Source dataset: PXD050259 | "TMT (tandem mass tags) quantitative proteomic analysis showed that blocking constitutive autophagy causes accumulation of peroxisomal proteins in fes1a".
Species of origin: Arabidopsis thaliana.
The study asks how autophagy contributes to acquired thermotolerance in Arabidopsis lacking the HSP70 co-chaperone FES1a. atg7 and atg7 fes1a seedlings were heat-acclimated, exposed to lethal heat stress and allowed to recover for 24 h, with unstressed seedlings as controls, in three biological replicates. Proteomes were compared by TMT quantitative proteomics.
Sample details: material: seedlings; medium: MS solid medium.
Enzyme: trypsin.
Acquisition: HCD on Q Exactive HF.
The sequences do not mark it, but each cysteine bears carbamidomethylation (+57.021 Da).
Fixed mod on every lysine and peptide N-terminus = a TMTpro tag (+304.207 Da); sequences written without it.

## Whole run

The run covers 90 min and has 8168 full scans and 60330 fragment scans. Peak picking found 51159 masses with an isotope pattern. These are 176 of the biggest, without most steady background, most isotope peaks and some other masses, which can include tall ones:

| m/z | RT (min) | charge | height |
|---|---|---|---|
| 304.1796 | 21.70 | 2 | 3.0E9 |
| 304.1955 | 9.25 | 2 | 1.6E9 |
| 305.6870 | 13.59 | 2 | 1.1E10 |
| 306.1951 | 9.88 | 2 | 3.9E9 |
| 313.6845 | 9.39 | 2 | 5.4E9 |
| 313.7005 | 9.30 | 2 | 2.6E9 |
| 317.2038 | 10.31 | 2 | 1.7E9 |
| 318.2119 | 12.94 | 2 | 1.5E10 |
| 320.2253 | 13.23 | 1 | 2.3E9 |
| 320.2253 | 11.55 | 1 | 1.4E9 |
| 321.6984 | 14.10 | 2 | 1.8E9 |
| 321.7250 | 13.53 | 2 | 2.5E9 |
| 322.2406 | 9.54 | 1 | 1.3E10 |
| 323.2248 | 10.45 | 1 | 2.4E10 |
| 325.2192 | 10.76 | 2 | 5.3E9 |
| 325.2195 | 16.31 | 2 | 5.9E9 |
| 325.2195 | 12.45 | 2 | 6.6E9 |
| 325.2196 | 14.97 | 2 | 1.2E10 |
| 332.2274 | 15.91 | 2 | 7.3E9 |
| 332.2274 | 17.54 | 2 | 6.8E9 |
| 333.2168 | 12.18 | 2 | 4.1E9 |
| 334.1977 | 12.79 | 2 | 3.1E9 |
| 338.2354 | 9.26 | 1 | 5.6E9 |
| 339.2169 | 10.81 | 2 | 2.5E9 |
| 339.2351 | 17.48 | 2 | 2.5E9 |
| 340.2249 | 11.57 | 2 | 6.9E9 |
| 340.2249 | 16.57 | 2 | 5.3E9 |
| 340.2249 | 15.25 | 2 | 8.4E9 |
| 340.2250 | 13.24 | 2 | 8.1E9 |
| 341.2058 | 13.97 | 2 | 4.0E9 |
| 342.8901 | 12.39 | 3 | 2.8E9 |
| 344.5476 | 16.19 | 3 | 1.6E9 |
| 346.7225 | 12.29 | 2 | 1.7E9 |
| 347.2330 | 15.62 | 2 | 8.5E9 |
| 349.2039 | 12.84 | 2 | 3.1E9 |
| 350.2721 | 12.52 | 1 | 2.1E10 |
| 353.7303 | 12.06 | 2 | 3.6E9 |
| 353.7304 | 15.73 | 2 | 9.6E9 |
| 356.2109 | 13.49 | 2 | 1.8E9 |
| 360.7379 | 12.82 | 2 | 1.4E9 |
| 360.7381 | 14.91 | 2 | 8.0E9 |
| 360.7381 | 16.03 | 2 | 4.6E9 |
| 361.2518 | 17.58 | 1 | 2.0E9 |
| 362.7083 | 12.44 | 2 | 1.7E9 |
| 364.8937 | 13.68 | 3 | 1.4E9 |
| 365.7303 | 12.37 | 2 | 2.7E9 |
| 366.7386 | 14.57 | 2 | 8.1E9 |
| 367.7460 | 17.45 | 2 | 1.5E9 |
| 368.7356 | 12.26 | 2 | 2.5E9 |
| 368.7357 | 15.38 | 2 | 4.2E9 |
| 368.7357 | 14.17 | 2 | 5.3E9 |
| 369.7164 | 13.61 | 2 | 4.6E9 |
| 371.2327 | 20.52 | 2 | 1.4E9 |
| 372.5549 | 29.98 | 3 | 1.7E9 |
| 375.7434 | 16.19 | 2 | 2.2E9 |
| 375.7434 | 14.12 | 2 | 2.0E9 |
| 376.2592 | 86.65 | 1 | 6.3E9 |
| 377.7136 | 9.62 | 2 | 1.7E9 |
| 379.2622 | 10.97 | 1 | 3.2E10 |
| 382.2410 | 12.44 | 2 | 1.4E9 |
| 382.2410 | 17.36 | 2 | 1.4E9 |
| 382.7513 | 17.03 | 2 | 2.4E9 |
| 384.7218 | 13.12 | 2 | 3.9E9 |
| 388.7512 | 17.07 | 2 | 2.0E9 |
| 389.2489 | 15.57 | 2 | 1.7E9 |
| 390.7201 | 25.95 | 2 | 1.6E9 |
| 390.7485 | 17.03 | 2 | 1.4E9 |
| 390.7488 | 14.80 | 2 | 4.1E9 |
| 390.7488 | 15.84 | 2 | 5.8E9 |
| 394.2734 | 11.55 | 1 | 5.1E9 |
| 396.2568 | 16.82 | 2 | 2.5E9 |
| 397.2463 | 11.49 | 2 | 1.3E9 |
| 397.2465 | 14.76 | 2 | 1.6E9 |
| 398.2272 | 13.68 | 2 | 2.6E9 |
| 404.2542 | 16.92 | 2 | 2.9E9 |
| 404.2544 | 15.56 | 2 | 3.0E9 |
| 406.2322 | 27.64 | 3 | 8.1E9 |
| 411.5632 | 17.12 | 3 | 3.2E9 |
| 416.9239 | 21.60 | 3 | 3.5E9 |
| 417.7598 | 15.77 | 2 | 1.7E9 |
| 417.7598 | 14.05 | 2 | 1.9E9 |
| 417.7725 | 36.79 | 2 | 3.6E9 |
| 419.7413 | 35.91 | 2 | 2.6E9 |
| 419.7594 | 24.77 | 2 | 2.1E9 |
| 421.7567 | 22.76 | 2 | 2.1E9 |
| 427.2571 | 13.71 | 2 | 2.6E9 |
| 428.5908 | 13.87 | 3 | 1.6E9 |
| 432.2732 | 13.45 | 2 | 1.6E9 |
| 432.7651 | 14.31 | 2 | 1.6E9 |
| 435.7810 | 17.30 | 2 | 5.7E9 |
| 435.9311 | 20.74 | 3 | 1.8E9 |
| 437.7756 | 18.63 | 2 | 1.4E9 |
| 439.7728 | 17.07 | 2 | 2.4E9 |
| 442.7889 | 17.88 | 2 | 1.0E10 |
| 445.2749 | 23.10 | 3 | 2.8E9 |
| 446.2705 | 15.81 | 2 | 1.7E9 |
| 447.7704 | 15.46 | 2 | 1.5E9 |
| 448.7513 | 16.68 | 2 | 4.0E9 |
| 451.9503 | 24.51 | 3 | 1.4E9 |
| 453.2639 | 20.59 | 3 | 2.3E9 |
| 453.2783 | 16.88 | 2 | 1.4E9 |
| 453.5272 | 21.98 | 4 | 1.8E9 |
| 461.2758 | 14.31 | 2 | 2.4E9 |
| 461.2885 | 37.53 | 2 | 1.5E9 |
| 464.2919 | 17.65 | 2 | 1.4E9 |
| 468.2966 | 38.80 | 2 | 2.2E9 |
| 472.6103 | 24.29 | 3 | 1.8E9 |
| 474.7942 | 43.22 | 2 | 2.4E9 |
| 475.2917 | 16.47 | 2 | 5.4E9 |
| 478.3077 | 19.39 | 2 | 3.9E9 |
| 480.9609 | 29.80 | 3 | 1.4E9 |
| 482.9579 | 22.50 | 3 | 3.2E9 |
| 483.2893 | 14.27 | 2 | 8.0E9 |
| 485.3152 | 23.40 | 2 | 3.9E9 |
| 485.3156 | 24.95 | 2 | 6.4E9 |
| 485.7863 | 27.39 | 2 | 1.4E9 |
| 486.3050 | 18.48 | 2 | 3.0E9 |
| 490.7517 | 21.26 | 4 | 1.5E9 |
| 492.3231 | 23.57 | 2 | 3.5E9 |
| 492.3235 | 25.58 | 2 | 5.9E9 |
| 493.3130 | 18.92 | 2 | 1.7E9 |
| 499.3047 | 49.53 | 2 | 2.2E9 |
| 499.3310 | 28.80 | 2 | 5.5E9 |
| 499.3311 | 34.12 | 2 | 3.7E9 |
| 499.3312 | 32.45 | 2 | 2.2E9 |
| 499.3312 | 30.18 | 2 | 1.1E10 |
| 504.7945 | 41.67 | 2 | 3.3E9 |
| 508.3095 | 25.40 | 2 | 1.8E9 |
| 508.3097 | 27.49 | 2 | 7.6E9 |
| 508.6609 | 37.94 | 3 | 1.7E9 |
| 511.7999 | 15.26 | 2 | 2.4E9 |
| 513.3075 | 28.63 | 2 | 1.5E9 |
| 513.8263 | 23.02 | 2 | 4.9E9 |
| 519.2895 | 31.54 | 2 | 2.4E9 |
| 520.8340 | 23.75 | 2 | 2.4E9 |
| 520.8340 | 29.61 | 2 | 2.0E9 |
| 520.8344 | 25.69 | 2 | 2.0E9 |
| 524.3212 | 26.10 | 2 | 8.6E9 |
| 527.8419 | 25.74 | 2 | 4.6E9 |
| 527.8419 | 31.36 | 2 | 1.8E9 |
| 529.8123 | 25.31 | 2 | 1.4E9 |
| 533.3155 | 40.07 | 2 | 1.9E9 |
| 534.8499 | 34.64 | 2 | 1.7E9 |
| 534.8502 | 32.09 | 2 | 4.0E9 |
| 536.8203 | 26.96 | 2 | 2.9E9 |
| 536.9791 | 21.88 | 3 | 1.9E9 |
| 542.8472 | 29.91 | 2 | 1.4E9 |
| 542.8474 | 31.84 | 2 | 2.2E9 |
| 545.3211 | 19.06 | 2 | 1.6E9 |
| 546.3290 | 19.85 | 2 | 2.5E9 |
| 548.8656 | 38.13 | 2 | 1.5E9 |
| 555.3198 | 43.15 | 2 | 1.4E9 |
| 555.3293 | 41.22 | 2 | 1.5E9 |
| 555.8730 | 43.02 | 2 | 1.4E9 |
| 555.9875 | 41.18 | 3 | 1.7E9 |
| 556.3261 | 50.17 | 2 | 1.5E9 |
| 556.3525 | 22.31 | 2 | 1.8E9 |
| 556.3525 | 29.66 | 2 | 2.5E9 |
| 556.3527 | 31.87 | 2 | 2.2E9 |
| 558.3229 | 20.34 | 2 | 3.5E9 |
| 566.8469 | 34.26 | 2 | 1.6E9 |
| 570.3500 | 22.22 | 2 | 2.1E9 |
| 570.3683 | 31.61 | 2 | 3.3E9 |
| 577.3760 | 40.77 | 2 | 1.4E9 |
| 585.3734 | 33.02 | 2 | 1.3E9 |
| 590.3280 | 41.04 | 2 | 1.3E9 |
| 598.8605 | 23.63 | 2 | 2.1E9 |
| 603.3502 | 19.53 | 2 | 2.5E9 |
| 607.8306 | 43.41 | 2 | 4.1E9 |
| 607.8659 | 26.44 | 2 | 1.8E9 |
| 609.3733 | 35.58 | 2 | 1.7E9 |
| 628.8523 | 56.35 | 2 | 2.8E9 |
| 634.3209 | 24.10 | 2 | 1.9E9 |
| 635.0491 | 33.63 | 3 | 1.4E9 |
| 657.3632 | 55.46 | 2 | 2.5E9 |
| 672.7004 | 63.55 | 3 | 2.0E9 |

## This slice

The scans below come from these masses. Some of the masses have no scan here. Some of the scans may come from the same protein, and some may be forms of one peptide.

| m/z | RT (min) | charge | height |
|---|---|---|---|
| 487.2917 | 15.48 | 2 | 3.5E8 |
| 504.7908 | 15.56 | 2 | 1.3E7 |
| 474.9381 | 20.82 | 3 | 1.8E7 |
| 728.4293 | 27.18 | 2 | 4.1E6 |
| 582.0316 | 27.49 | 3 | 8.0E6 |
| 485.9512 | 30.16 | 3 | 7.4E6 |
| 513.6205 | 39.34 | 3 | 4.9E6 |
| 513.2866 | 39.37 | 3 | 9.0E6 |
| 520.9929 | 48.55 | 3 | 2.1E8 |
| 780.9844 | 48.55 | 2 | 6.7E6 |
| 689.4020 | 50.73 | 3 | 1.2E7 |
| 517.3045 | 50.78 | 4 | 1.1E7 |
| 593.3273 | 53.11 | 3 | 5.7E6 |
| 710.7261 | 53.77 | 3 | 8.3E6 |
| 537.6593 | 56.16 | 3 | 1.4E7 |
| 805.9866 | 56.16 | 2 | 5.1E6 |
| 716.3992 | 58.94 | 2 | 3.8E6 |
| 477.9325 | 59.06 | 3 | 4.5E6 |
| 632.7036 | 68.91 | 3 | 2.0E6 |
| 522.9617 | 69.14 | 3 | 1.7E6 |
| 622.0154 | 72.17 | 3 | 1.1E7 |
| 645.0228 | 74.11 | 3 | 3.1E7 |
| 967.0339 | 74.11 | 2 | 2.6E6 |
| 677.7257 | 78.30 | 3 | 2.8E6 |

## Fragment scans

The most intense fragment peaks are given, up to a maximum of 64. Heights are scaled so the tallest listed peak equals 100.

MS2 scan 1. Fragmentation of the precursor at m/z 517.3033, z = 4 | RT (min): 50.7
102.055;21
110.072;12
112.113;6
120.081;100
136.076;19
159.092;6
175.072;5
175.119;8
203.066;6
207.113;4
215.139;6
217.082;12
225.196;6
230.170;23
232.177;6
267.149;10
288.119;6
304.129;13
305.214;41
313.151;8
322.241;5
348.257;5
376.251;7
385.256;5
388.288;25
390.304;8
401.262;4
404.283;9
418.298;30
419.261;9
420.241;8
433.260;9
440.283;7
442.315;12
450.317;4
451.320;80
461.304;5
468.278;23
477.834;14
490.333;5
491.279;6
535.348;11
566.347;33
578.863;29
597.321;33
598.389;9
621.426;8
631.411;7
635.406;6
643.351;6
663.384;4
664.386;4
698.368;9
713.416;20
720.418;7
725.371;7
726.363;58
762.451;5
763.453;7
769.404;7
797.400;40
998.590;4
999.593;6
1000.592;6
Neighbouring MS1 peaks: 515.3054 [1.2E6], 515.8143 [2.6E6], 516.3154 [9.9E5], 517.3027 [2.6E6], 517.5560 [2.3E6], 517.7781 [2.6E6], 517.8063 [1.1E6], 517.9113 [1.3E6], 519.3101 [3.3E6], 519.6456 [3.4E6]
Marked peaks: 451.320 = y1+, 442.315 = y2++, 477.834 = y3++, 535.348 = y4++, 578.863 = y5++, 635.406 = y6++, 468.278 = b1+, 597.321 = b2+, 726.363 = b3+, 797.400 = b4+, 440.283 = a1+, 698.368 = a3+, 769.404 = a4+, 102.055 = Imm-E, 136.076 = Imm-Y, 305.214 = cleaved tag
Best match: YEEALSDAKK (confidence 99%)
Source protein: Hsp70-Hsp90 organizing protein 3 (HOP3, Q9STH1)

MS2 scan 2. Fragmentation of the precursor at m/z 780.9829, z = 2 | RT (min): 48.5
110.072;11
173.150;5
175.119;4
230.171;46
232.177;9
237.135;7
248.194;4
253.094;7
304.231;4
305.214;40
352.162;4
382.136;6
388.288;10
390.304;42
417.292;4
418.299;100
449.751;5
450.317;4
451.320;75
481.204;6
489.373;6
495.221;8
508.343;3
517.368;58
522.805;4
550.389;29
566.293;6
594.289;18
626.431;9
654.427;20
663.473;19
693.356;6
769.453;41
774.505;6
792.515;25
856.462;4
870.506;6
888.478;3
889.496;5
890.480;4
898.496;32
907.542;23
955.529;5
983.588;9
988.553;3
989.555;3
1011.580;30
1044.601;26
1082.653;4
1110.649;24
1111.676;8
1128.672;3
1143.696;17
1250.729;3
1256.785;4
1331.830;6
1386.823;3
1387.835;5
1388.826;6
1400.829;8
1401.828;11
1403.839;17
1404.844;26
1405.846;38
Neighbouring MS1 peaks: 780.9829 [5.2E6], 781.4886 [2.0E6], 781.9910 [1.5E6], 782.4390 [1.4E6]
Marked peaks: 451.320 = y1+, 550.389 = y2+, 663.473 = y3+, 792.515 = y4+, 907.542 = y5+, 1044.601 = y6+, 522.805 = y6++, 418.299 = b1+, 517.368 = b2+, 654.427 = b3+, 769.453 = b4+, 898.496 = b5+, 449.751 = b5++, 1011.580 = b6+, 1110.649 = b7+, 774.505 = y4-H2O+, 390.304 = a1+, 489.373 = a2+, 626.431 = a3+, 870.506 = a5+, 983.588 = a6+, 1082.653 = a7+, 237.135 = internal VH, 253.094 = internal HD, 352.162 = internal VHD, 382.136 = internal HDE, 481.204 = internal VHDE, 495.221 = internal HDEL, 110.072 = Imm-H, 305.214 = cleaved tag
Best match: IVHDELVK (confidence 99%)
Source protein: Signal recognition particle subunit SRP54, chloroplastic (FFC, P37107)

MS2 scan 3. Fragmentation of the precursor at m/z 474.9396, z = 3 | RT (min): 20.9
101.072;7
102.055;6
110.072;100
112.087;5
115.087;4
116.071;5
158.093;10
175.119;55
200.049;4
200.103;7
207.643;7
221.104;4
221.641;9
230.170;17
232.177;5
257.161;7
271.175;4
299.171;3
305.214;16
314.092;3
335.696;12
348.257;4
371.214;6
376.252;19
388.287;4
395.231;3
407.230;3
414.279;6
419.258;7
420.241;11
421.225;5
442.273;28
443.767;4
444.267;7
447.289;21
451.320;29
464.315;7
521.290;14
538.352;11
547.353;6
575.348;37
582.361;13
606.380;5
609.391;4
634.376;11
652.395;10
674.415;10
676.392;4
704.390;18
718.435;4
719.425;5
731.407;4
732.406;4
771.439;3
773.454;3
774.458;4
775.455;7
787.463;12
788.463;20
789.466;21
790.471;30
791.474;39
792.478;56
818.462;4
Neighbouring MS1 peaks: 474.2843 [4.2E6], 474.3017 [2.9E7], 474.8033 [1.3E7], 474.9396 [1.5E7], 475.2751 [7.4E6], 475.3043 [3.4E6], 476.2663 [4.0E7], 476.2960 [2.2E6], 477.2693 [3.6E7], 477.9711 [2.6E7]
Marked peaks: 451.320 = y1+, 582.361 = y2+, 719.425 = y3+, 376.252 = b1+, 447.289 = b2+, 575.348 = b3+, 704.390 = b4+, 421.225 = b5++, 348.257 = a1+, 547.353 = a3+, 676.392 = a4+, 101.072 = Imm-Q, 102.055 = Imm-E, 110.072 = Imm-H, 305.214 = cleaved tag
Best match: AAQEHMK (confidence 99%)
Source protein: Hsp70-Hsp90 organizing protein 3 (HOP3, Q9STH1)

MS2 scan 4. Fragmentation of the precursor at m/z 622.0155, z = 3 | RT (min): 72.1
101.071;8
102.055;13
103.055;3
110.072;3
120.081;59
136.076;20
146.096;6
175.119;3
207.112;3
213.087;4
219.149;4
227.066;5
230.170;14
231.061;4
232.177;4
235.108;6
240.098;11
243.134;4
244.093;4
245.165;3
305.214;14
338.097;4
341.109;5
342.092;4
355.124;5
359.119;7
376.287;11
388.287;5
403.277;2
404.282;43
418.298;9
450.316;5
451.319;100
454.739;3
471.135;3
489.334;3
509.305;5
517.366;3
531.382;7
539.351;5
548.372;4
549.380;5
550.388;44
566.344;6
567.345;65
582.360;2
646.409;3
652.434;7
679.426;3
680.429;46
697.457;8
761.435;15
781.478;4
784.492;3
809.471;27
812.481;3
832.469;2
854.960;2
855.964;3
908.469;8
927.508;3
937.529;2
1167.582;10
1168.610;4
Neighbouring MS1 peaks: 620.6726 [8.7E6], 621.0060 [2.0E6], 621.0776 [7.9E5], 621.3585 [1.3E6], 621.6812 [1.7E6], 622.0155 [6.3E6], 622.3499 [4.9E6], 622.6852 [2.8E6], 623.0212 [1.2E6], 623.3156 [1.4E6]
Marked peaks: 451.319 = y1+, 550.388 = y2+, 697.457 = y3+, 812.481 = y4+, 927.508 = y5+, 404.282 = b1+, 567.345 = b2+, 680.429 = b3+, 809.471 = b4+, 937.529 = b5+, 1167.582 = b7+, 376.287 = a1+, 539.351 = a2+, 652.434 = a3+, 781.478 = a4+, 231.061 = internal DD, 243.134 = internal LE, 244.093 = internal QD, 359.119 = internal QDD, 101.071 = Imm-Q, 102.055 = Imm-E, 120.081 = Imm-F, 136.076 = Imm-Y, 305.214 = cleaved tag
Best match: VYLEQDDFVK (confidence 99%)
Source protein: Hsp70-Hsp90 organizing protein 3 (HOP3, Q9STH1)

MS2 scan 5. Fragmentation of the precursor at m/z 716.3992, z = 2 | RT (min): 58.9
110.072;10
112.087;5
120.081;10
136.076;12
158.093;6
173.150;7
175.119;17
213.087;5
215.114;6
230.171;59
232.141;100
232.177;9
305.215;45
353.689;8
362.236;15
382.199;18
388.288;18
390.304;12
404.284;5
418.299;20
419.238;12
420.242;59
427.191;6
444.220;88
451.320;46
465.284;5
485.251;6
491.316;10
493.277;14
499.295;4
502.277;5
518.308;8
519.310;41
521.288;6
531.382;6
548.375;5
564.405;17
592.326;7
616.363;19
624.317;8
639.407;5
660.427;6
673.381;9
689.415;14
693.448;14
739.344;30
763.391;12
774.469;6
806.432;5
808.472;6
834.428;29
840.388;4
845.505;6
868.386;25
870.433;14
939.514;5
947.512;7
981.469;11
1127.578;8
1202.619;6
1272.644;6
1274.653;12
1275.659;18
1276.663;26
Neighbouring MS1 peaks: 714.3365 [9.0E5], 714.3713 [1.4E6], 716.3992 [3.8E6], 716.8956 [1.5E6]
Marked peaks: 451.320 = y1+, 564.405 = y2+, 693.448 = y3+, 808.472 = y4+, 939.514 = y5+, 362.236 = b1+, 493.277 = b2+, 624.317 = b3+, 739.344 = b4+, 868.386 = b5+, 981.469 = b6+, 465.284 = a2+, 840.388 = a5+, 305.215 = cleaved tag
Best match: GMMDELK (confidence 99%)
Source protein: Signal recognition particle subunit SRP54, chloroplastic (FFC, P37107)

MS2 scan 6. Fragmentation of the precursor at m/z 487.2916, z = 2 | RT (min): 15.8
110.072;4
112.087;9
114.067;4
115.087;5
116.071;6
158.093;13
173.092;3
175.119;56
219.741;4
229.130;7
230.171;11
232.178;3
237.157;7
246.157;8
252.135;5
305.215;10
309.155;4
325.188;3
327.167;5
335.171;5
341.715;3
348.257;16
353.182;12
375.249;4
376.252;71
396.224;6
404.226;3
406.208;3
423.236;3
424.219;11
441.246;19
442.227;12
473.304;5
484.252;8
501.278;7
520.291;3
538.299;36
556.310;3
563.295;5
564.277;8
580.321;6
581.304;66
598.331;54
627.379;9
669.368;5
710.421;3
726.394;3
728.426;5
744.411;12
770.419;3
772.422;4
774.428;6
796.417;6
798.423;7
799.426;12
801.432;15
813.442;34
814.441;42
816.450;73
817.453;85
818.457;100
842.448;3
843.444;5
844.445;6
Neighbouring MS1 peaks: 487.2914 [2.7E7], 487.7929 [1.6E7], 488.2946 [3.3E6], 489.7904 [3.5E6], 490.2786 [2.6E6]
Marked peaks: 175.119 = y1+, 246.157 = y2+, 404.226 = y4+, 501.278 = y5+, 598.331 = y6+, 376.252 = b1+, 473.304 = b2+, 627.379 = b4+, 728.426 = b5+, 158.093 = y1-NH3+, 229.130 = y2-NH3+, 484.252 = y5-NH3+, 580.321 = y6-H2O+, 581.304 = y6-NH3+, 710.421 = b5-H2O+, 348.257 = a1+, 252.135 = internal PPG, 327.167 = internal PGTA, 353.182 = internal PPGT, 424.219 = internal PPGTA, 112.087 = Imm-R-NH3, 305.215 = cleaved tag
Best match: APPGTAR (confidence 99%)
Source protein: Signal recognition particle subunit SRP54, chloroplastic (FFC, P37107)

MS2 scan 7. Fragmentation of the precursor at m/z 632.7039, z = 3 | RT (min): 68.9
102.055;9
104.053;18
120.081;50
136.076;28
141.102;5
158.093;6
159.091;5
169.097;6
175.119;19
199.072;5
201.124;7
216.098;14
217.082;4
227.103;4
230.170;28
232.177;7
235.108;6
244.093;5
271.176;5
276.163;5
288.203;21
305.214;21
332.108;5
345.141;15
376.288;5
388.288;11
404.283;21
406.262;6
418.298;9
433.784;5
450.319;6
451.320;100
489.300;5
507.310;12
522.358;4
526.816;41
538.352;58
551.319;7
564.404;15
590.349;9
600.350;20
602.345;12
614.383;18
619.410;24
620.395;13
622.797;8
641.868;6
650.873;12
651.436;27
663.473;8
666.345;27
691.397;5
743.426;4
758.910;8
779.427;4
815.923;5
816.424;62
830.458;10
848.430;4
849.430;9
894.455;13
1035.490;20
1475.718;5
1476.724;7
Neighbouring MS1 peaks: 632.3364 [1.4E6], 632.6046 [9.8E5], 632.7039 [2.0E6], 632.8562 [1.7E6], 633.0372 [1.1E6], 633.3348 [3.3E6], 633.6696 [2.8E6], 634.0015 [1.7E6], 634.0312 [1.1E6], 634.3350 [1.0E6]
Marked peaks: 451.320 = y1+, 564.404 = y2+, 663.473 = y3+, 418.298 = b1+, 590.349 = b3+, 849.430 = b6+, 1035.490 = b8+, 305.214 = cleaved tag
Best match: LGDSGDADVVVLK (confidence 99%)
Source protein: Aspartic proteinase A1 (APA1, O65390)
Probable co-eluting peptide: VM(+15.99)DIDFNEYK [z=3] - 551.319 = b2+, 614.383 = y2+, 666.345 = b3+, 743.426 = y3+, 779.427 = b4+, 894.455 = b5+

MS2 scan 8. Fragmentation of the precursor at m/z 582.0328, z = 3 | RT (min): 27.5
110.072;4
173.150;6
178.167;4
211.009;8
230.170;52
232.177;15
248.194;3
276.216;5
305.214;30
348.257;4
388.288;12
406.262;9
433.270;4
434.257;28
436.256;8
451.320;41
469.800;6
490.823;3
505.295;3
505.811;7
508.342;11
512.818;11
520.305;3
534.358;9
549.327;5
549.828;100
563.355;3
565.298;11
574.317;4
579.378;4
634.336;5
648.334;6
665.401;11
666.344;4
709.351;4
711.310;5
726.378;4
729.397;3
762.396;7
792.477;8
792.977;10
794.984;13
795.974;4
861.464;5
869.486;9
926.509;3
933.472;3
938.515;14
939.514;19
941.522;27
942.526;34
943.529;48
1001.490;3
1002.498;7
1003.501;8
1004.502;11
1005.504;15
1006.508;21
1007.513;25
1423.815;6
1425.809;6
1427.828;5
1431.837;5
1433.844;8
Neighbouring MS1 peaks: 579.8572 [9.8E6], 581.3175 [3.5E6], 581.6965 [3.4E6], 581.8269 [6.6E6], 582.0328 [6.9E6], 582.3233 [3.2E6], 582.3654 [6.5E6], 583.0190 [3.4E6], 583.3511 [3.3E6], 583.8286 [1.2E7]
Marked peaks: 451.320 = y1+, 434.257 = b1+, 505.295 = b2+, 634.336 = b3+, 762.396 = b4+, 861.464 = b5+, 406.262 = a1+, 305.214 = cleaved tag
Best match: EAEQVKK (confidence 90%)
Source protein: Uncharacterized protein T1G12.19 (T1G12.19, Q9CA03)

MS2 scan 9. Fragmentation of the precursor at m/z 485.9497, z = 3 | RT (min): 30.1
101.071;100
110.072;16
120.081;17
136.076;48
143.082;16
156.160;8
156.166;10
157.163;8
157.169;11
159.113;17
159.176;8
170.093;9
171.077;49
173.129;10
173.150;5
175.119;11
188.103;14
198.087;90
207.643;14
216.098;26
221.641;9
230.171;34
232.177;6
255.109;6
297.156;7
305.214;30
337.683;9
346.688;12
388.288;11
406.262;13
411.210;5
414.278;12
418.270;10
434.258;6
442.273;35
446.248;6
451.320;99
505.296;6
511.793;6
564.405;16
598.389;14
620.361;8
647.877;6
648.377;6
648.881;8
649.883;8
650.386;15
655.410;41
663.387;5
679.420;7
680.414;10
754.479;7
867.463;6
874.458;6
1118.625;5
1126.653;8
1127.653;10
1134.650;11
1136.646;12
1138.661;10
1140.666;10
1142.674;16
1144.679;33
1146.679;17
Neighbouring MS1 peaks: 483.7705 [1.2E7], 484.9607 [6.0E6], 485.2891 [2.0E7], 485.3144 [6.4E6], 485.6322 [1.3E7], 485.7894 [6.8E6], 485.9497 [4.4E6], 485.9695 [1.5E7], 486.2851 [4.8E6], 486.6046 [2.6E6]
Marked peaks: 451.320 = y1+, 564.405 = y2+, 442.273 = b1+, 221.641 = b1++, 346.688 = b3++, 411.210 = b4++, 337.683 = b3-H2O++, 414.278 = a1+, 110.072 = Imm-H, 136.076 = Imm-Y, 305.214 = cleaved tag
Best match: HYSEAIK (confidence 50%) / none of these (confidence 50%)
Source protein: Hsp70-Hsp90 organizing protein 3 (HOP3, Q9STH1), if the peptide is right

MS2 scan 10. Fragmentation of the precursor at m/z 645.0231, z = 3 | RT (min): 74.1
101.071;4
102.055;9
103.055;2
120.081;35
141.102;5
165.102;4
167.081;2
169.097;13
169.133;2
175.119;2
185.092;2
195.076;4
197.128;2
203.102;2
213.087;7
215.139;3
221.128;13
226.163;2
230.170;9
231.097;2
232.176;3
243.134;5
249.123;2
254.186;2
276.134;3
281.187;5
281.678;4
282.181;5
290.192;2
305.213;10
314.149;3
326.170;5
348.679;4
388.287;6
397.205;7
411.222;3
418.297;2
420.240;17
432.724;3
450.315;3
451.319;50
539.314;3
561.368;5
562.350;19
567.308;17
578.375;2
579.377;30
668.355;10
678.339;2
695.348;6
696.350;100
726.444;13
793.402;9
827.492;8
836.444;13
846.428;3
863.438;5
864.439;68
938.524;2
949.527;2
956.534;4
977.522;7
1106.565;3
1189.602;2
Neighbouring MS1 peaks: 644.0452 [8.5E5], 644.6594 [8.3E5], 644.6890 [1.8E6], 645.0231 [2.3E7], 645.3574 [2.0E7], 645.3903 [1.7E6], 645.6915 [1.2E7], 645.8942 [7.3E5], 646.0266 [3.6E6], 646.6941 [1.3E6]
Marked peaks: 451.319 = y1+, 226.163 = y1++, 579.377 = y2+, 290.192 = y2++, 726.444 = y3+, 827.492 = y4+, 956.534 = y5+, 420.240 = b1+, 567.308 = b2+, 696.350 = b3+, 793.402 = b4+, 864.439 = b5+, 977.522 = b6+, 1106.565 = b7+, 561.368 = y2-H2O+, 562.350 = y2-NH3+, 281.678 = y2-NH3++, 938.524 = y5-H2O+, 678.339 = b3-H2O+, 846.428 = b5-H2O+, 1189.602 = b8-H2O+, 539.314 = a2+, 668.355 = a3+, 836.444 = a5+, 949.527 = a6+, 141.102 = internal PA-CO, 169.097 = internal PA, 203.102 = internal ET-CO, 213.087 = internal ET-H2O, 215.139 = internal IE-CO, 221.128 = internal TF-CO, 231.097 = internal ET, 243.134 = internal IE, 249.123 = internal TF, 276.134 = internal FQ, 282.181 = internal PAI, 411.222 = internal EPAI, 101.071 = Imm-Q, 102.055 = Imm-E, 120.081 = Imm-F, 305.213 = cleaved tag
Best match: DFEPAIETFQK (confidence 99%)
Source protein: Hsp70-Hsp90 organizing protein 3 (HOP3, Q9STH1)

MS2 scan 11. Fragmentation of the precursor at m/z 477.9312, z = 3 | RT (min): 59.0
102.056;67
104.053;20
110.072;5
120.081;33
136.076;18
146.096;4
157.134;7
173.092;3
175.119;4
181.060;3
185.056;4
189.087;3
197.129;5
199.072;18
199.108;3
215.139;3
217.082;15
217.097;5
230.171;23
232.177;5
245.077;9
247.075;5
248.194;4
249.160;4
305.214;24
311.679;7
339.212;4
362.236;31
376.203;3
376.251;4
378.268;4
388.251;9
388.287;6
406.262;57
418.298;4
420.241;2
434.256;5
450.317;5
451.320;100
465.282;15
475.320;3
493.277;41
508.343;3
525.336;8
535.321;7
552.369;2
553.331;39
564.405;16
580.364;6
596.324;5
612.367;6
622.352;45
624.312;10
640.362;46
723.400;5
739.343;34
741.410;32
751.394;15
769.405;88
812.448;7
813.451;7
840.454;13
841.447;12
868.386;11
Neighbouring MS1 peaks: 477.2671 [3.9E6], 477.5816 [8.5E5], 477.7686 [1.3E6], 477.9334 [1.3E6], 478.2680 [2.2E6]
The same neutral mass as scan 5, in a different charge state and at about the same time. Recurring here: scan 5's b1+, b2+, b3+, b4+, b5+, y1+ and y2+.
Marked peaks: 451.320 = y1+, 564.405 = y2+, 362.236 = b1+, 493.277 = b2+, 624.312 = b3+, 739.343 = b4+, 868.386 = b5+, 465.282 = a2+, 596.324 = a3+, 102.056 = Imm-E, 104.053 = Imm-M, 305.214 = cleaved tag
Best match: GMMDELK (confidence 99%)
Source protein: Signal recognition particle subunit SRP54, chloroplastic (FFC, P37107)

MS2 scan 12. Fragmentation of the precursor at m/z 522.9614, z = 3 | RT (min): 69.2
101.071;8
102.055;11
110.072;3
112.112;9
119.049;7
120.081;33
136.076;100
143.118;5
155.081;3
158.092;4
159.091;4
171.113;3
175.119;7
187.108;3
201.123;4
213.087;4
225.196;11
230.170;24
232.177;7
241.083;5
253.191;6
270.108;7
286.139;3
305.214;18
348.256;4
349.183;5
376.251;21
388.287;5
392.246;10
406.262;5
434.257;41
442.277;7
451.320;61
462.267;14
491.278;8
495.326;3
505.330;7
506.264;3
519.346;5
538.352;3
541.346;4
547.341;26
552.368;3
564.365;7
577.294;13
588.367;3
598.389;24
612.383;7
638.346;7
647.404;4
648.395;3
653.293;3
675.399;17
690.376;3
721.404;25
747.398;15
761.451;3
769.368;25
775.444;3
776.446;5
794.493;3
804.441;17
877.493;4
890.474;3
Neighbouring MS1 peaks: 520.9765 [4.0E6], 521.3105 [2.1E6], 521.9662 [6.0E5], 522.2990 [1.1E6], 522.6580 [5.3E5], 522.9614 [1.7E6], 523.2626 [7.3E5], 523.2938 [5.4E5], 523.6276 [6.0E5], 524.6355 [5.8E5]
Marked peaks: 175.119 = y1+, 349.183 = y3+, 462.267 = y4+, 577.294 = y5+, 690.376 = y6+, 747.398 = y7+, 392.246 = b1+, 505.330 = b2+, 721.404 = b4+, 877.493 = b6+, 158.092 = y1-NH3+, 588.367 = b3-H2O+, 305.214 = cleaved tag
Best match: SLTDVGLDLSSR (confidence 99%)
Source protein: Uncharacterized protein T1G12.19 (T1G12.19, Q9CA03)

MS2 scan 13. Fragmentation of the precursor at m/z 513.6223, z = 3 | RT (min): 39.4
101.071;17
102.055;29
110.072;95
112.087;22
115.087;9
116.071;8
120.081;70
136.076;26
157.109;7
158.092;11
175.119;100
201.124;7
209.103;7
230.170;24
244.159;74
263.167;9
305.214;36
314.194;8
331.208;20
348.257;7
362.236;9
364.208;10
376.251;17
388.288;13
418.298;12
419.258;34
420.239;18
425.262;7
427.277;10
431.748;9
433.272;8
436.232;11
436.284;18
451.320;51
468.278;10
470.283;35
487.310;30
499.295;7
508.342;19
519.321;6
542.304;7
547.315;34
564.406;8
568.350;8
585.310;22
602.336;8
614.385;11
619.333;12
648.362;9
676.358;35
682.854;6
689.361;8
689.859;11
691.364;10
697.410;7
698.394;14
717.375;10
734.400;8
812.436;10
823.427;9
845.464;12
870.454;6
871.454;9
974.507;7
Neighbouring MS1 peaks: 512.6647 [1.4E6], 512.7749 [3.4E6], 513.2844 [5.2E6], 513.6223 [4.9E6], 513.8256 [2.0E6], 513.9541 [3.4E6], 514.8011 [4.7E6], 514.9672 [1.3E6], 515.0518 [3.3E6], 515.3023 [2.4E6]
Marked peaks: 175.119 = y1+, 487.310 = y4+, 244.159 = y4++, 602.336 = y5+, 431.748 = y7++, 419.258 = b1+, 547.315 = b2+, 676.358 = b3+, 823.427 = b4+, 157.109 = y1-H2O+, 158.092 = y1-NH3+, 314.194 = y2-NH3+, 470.283 = y4-NH3+, 585.310 = y5-NH3+, 697.410 = y6-H2O+, 698.394 = y6-NH3+, 845.464 = y7-NH3+, 974.507 = y8-NH3+, 519.321 = a2+, 648.362 = a3+, 101.071 = Imm-Q, 102.055 = Imm-E, 112.087 = Imm-R-NH3, 120.081 = Imm-F, 305.214 = cleaved tag
Best match: NQEFLDGVRR as its M+1 isotope (confidence 99%)
Source protein: Hsp70-Hsp90 organizing protein 3 (HOP3, Q9STH1)

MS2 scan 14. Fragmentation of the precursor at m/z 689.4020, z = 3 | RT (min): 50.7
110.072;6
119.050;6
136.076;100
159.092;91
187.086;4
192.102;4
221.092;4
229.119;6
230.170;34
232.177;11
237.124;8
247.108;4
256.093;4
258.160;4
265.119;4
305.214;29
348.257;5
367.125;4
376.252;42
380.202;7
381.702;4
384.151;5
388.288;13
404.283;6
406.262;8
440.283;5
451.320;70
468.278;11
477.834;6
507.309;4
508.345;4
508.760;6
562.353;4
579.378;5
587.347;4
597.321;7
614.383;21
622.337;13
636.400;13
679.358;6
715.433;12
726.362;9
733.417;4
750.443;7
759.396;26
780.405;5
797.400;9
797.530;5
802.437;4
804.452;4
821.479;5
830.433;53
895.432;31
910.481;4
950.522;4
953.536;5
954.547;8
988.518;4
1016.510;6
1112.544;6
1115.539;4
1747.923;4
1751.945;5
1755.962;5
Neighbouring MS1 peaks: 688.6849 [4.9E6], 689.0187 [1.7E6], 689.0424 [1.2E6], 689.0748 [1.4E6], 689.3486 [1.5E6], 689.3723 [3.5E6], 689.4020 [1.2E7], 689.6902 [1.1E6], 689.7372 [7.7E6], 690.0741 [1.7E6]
Same neutral mass as scan 1, in a different charge state and at about the same time. The peaks in common include that scan's b1+, b2+, b3+, b4+, y1+ and y3++.
Marked peaks: 451.320 = y1+, 477.834 = y3++, 468.278 = b1+, 597.321 = b2+, 726.362 = b3+, 797.400 = b4+, 910.481 = b5+, 1112.544 = b7+, 440.283 = a1+, 136.076 = Imm-Y, 305.214 = cleaved tag
Best match: YEEALSDAKK (confidence 99%)
Source protein: Hsp70-Hsp90 organizing protein 3 (HOP3, Q9STH1)

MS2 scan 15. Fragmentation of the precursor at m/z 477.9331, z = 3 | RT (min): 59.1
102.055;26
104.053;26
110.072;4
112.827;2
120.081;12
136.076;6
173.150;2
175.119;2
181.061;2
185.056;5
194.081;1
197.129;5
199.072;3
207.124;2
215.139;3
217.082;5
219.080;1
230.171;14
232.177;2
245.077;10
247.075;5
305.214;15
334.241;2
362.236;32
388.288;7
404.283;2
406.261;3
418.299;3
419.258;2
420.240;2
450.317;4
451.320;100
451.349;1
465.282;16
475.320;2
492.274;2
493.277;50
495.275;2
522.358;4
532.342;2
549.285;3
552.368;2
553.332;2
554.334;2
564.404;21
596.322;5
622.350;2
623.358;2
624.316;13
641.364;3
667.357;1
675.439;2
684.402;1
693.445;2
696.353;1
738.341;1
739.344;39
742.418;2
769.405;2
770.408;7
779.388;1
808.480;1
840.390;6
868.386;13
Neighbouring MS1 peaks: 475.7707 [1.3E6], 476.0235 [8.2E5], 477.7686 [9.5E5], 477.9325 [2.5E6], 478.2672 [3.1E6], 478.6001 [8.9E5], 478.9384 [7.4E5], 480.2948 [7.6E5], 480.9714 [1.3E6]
The same precursor as scan 11 and at about the same time. The peaks in common include that scan's b1+, b2+, b3+, b4+, b5+, y1+ and y2+.
Marked peaks: 451.320 = y1+, 564.404 = y2+, 693.445 = y3+, 808.480 = y4+, 362.236 = b1+, 493.277 = b2+, 624.316 = b3+, 739.344 = b4+, 868.386 = b5+, 675.439 = y3-H2O+, 334.241 = a1+, 465.282 = a2+, 596.322 = a3+, 840.390 = a5+, 217.082 = internal DE-CO, 219.080 = internal MD-CO, 245.077 = internal DE, 247.075 = internal MD, 102.055 = Imm-E, 104.053 = Imm-M, 305.214 = cleaved tag
Best match: GMMDELK (confidence 99%)
Source protein: Signal recognition particle subunit SRP54, chloroplastic (FFC, P37107)

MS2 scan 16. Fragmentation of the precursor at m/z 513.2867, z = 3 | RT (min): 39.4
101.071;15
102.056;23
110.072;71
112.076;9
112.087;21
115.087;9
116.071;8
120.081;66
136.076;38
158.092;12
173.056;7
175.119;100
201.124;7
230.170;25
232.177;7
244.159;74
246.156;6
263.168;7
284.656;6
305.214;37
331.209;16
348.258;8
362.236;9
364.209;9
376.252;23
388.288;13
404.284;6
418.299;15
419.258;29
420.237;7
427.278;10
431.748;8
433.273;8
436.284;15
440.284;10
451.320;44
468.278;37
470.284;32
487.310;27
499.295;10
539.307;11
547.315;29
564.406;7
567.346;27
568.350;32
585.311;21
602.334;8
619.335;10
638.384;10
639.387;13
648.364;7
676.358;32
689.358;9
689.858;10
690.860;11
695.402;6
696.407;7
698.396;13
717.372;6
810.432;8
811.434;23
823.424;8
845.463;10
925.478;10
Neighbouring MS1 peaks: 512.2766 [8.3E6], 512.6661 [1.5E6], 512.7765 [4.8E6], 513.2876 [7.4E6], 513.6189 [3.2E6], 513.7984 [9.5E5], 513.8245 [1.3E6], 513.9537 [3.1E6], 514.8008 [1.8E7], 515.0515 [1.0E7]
Marked peaks: 175.119 = y1+, 487.310 = y4+, 244.159 = y4++, 602.334 = y5+, 431.748 = y7++, 419.258 = b1+, 547.315 = b2+, 676.358 = b3+, 823.424 = b4+, 158.092 = y1-NH3+, 470.284 = y4-NH3+, 585.311 = y5-NH3+, 698.396 = y6-NH3+, 845.463 = y7-NH3+, 648.364 = a3+, 101.071 = Imm-Q, 102.056 = Imm-E, 112.087 = Imm-R-NH3, 120.081 = Imm-F, 305.214 = cleaved tag
Best match: NQEFLDGVRR (confidence 98%)
Source protein: Hsp70-Hsp90 organizing protein 3 (HOP3, Q9STH1)

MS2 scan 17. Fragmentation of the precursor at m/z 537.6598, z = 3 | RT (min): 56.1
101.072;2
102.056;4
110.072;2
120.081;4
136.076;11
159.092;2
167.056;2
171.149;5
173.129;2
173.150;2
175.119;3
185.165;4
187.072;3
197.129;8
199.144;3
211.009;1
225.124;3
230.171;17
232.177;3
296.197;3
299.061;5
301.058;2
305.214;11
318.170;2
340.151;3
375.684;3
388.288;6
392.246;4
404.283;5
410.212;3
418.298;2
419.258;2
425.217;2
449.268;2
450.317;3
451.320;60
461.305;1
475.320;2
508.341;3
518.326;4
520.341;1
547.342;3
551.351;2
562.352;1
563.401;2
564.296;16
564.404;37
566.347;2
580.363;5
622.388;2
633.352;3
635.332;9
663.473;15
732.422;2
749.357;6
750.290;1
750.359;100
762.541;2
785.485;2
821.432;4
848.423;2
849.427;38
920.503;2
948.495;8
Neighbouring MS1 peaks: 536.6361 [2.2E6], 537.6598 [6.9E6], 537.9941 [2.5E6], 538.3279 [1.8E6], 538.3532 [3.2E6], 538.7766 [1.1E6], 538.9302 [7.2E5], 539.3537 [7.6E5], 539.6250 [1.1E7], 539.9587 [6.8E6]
Relative to scan 7, the neutral mass is about 285.13 Da lighter. Recurring here: that scan's y1+, y2+ and y3+. Moved by the same mass: scan 7's b6+ to 564.296 (b3+ here), b8+ to 750.359 (b5+ here).
Marked peaks: 451.320 = y1+, 564.404 = y2+, 663.473 = y3+, 762.541 = y4+, 392.246 = b1+, 449.268 = b2+, 564.296 = b3+, 635.332 = b4+, 750.359 = b5+, 849.427 = b6+, 948.495 = b7+, 821.432 = a6+, 920.503 = a7+, 171.149 = internal VV-CO, 187.072 = internal DA, 199.144 = internal VV, 305.214 = cleaved tag
Best match: SGDADVVVLK (confidence 99%)
Source protein: Aspartic proteinase A1 (APA1, O65390)

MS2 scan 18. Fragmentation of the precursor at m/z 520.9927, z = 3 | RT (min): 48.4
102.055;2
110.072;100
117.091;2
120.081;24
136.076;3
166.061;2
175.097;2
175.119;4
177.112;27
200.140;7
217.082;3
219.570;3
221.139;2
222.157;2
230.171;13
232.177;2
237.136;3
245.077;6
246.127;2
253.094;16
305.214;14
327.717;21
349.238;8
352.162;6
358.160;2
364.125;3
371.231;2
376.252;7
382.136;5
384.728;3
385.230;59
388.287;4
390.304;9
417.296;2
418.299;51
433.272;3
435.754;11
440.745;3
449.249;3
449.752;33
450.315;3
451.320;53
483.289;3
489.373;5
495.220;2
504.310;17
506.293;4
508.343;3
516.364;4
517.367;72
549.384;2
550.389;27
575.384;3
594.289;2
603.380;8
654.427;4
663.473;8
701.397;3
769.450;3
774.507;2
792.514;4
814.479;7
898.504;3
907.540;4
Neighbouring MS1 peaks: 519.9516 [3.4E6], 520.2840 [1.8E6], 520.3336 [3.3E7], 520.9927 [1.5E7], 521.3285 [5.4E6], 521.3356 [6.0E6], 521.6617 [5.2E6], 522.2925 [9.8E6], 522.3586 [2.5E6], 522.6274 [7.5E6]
Same neutral mass as scan 2, in a different charge state and at about the same time. The peaks in common include that scan's b4+, b5+, b5++, y1+, y2+, y3+, y4+ and y5+.
Marked peaks: 451.320 = y1+, 550.389 = y2+, 663.473 = y3+, 792.514 = y4+, 907.540 = y5+, 418.299 = b1+, 517.367 = b2+, 654.427 = b3+, 327.717 = b3++, 769.450 = b4+, 385.230 = b4++, 898.504 = b5+, 449.752 = b5++, 506.293 = b6++, 774.507 = y4-H2O+, 440.745 = b5-H2O++, 390.304 = a1+, 489.373 = a2+, 217.082 = internal DE-CO, 237.136 = internal VH, 245.077 = internal DE, 253.094 = internal HD, 352.162 = internal VHD, 358.160 = internal DEL, 364.125 = internal HDE-H2O, 382.136 = internal HDE, 495.220 = internal HDEL, 102.055 = Imm-E, 110.072 = Imm-H, 305.214 = cleaved tag
Best match: IVHDELVK (confidence 99%)
Source protein: Signal recognition particle subunit SRP54, chloroplastic (FFC, P37107)

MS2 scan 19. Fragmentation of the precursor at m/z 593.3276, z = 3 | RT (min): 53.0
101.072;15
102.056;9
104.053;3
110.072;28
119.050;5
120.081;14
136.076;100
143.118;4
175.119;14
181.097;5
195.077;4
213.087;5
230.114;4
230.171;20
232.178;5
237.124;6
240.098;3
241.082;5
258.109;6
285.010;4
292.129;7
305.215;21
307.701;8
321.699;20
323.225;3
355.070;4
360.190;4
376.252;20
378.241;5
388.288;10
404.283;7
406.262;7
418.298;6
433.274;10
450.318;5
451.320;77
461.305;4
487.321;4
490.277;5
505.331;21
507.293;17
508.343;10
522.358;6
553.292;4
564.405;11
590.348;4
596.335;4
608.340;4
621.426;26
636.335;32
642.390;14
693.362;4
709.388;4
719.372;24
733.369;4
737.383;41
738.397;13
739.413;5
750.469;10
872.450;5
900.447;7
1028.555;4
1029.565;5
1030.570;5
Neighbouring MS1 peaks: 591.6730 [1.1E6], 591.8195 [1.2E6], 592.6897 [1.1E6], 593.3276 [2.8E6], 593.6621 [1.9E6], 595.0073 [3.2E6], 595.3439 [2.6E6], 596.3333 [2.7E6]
Marked peaks: 451.320 = y1+, 564.405 = y2+, 621.426 = y3+, 750.469 = y4+, 376.252 = b1+, 507.293 = b2+, 636.335 = b3+, 737.383 = b4+, 900.447 = b5+, 719.372 = b4-H2O+, 608.340 = a3+, 709.388 = a4+, 872.450 = a5+, 230.114 = internal QE-CO, 240.098 = internal QE-H2O, 258.109 = internal QE, 292.129 = internal YQ, 101.072 = Imm-Q, 102.056 = Imm-E, 104.053 = Imm-M, 136.076 = Imm-Y, 305.215 = cleaved tag
Best match: AMETYQEGLK (confidence 99%)
Source protein: Hsp70-Hsp90 organizing protein 3 (HOP3, Q9STH1)

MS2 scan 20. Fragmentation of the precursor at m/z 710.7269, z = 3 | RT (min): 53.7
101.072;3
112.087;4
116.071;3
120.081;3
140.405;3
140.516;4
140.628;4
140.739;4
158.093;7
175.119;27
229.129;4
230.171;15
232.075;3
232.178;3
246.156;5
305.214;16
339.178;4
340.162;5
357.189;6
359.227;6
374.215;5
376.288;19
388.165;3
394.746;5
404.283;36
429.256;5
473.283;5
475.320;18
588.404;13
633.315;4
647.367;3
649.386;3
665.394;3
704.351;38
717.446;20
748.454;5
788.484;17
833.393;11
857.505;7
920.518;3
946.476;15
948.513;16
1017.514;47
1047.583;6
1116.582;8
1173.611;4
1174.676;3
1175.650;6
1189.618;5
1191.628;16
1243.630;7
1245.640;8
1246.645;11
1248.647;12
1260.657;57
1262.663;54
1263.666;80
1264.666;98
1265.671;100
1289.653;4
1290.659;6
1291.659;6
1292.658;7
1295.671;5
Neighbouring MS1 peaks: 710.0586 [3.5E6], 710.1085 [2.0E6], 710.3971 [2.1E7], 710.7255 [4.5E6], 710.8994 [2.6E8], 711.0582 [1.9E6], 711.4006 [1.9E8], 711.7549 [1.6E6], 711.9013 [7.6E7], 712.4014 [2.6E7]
Marked peaks: no assignments
Best match: not identified

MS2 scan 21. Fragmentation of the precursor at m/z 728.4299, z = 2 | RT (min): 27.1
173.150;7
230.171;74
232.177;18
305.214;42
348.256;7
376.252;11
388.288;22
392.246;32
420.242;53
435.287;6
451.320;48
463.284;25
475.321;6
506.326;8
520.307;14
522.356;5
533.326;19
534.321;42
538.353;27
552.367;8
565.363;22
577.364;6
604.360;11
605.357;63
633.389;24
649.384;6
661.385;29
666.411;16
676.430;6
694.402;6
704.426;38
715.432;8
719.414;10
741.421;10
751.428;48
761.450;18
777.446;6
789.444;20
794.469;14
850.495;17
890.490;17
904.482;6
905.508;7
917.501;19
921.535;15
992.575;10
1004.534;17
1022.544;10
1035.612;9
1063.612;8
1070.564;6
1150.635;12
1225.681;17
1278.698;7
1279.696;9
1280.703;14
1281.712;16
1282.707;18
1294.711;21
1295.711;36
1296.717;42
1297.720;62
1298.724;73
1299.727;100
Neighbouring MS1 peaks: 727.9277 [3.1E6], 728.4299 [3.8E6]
Marked peaks: 451.320 = y1+, 538.353 = y2+, 666.411 = y3+, 794.469 = y4+, 1035.612 = y6+, 420.242 = b1+, 533.326 = b2+, 661.385 = b3+, 789.444 = b4+, 917.501 = b5+, 1004.534 = b6+, 649.384 = y3-NH3+, 777.446 = y4-NH3+, 905.508 = y5-NH3+, 392.246 = a1+, 633.389 = a3+, 761.450 = a4+, 719.414 = precursor-NH3++, 305.214 = cleaved tag
Best match: DLQQQSK as its M+1 isotope (confidence 85%) / none of these (confidence 15%)

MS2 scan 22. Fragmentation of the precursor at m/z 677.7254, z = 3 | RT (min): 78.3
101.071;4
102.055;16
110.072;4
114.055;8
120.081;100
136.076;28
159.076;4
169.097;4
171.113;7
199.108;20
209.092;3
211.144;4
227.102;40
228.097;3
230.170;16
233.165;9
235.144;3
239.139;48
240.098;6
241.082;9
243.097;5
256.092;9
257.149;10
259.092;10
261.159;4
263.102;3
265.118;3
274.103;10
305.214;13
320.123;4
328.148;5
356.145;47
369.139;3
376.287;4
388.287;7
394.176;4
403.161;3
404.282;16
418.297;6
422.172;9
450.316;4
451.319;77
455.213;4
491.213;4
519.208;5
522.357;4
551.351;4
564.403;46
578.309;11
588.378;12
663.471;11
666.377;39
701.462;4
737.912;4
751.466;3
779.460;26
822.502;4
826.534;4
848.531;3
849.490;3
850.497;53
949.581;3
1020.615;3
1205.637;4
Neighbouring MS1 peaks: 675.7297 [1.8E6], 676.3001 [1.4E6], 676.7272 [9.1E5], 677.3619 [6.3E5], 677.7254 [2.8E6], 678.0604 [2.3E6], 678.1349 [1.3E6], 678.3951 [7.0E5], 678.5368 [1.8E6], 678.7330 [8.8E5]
Marked peaks: 451.319 = y1+, 564.403 = y2+, 663.471 = y3+, 826.534 = y4+, 404.282 = b1+, 551.351 = b2+, 666.377 = b3+, 779.460 = b4+, 850.497 = b5+, 1205.637 = b8+, 376.287 = a1+, 751.466 = a4+, 822.502 = a5+, 169.097 = internal AP, 199.108 = internal PE-CO, 209.092 = internal PE-H2O, 227.102 = internal PE, 241.082 = internal EE-H2O, 259.092 = internal EE, 263.102 = internal FD, 356.145 = internal PEE, 519.208 = internal PEEY, 102.055 = Imm-E, 120.081 = Imm-F, 136.076 = Imm-Y, 305.214 = cleaved tag
Best match: VFDLAPEEYVLK (confidence 99%)
Source protein: Aspartic proteinase A1 (APA1, O65390) (or a close relative)

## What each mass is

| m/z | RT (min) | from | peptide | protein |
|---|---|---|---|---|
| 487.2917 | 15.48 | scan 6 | APPGTAR | FFC |
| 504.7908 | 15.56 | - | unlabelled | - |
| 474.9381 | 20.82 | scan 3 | AAQEHMK | HOP3 |
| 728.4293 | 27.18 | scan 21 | DLQQQSK as its M+1 isotope | - |
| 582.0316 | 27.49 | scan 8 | EAEQVKK | T1G12.19 |
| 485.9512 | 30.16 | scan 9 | HYSEAIK (only a guess) | HOP3, if the peptide is right |
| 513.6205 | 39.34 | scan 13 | NQEFLDGVRR as its M+1 isotope | HOP3 |
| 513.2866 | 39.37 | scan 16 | NQEFLDGVRR | HOP3 |
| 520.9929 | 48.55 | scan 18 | IVHDELVK | FFC |
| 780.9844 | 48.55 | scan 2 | IVHDELVK | FFC |
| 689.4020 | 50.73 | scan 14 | YEEALSDAKK | HOP3 |
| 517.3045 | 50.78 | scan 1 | YEEALSDAKK | HOP3 |
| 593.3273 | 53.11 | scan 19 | AMETYQEGLK | HOP3 |
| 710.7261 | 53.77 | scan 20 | unlabelled | - |
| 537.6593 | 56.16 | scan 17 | SGDADVVVLK | APA1 |
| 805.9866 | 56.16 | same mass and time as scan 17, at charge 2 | SGDADVVVLK | APA1 |
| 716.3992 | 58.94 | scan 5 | GMMDELK | FFC |
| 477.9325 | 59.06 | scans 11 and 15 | GMMDELK | FFC |
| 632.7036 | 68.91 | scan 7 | LGDSGDADVVVLK | APA1 |
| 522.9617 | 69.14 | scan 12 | SLTDVGLDLSSR | T1G12.19 |
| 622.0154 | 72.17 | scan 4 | VYLEQDDFVK | HOP3 |
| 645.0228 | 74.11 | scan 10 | DFEPAIETFQK | HOP3 |
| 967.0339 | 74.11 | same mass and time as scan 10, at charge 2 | DFEPAIETFQK | HOP3 |
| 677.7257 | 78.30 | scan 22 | VFDLAPEEYVLK | APA1 (or a close relative) |

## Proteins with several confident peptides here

- Scans 1, 3, 4, 10, 13, 14, 16 and 19: 6 peptides of Hsp70-Hsp90 organizing protein 3 (HOP3, Q9STH1). These scans cover residues 52-61, 146-155, 324-334, 456-465, 470-479 and 532-538 of its 558 residues. Scan 9 may belong here too.
- Scans 2, 5, 6, 11, 15 and 18: 3 peptides of Signal recognition particle subunit SRP54, chloroplastic (FFC, P37107). These scans cover residues 153-160, 275-281 and 530-536 of its 564 residues.
- Scans 7, 17 and 22: 3 peptides of Aspartic proteinase A1 (APA1, O65390). These scans cover residues 63-75 and 442-453 of its 506 residues. 1 of the peptides could also come from a close relative.
- Scans 8 and 12: 2 peptides of Uncharacterized protein T1G12.19 (T1G12.19, Q9CA03). These scans cover residues 475-486 and 891-897 of its 963 residues.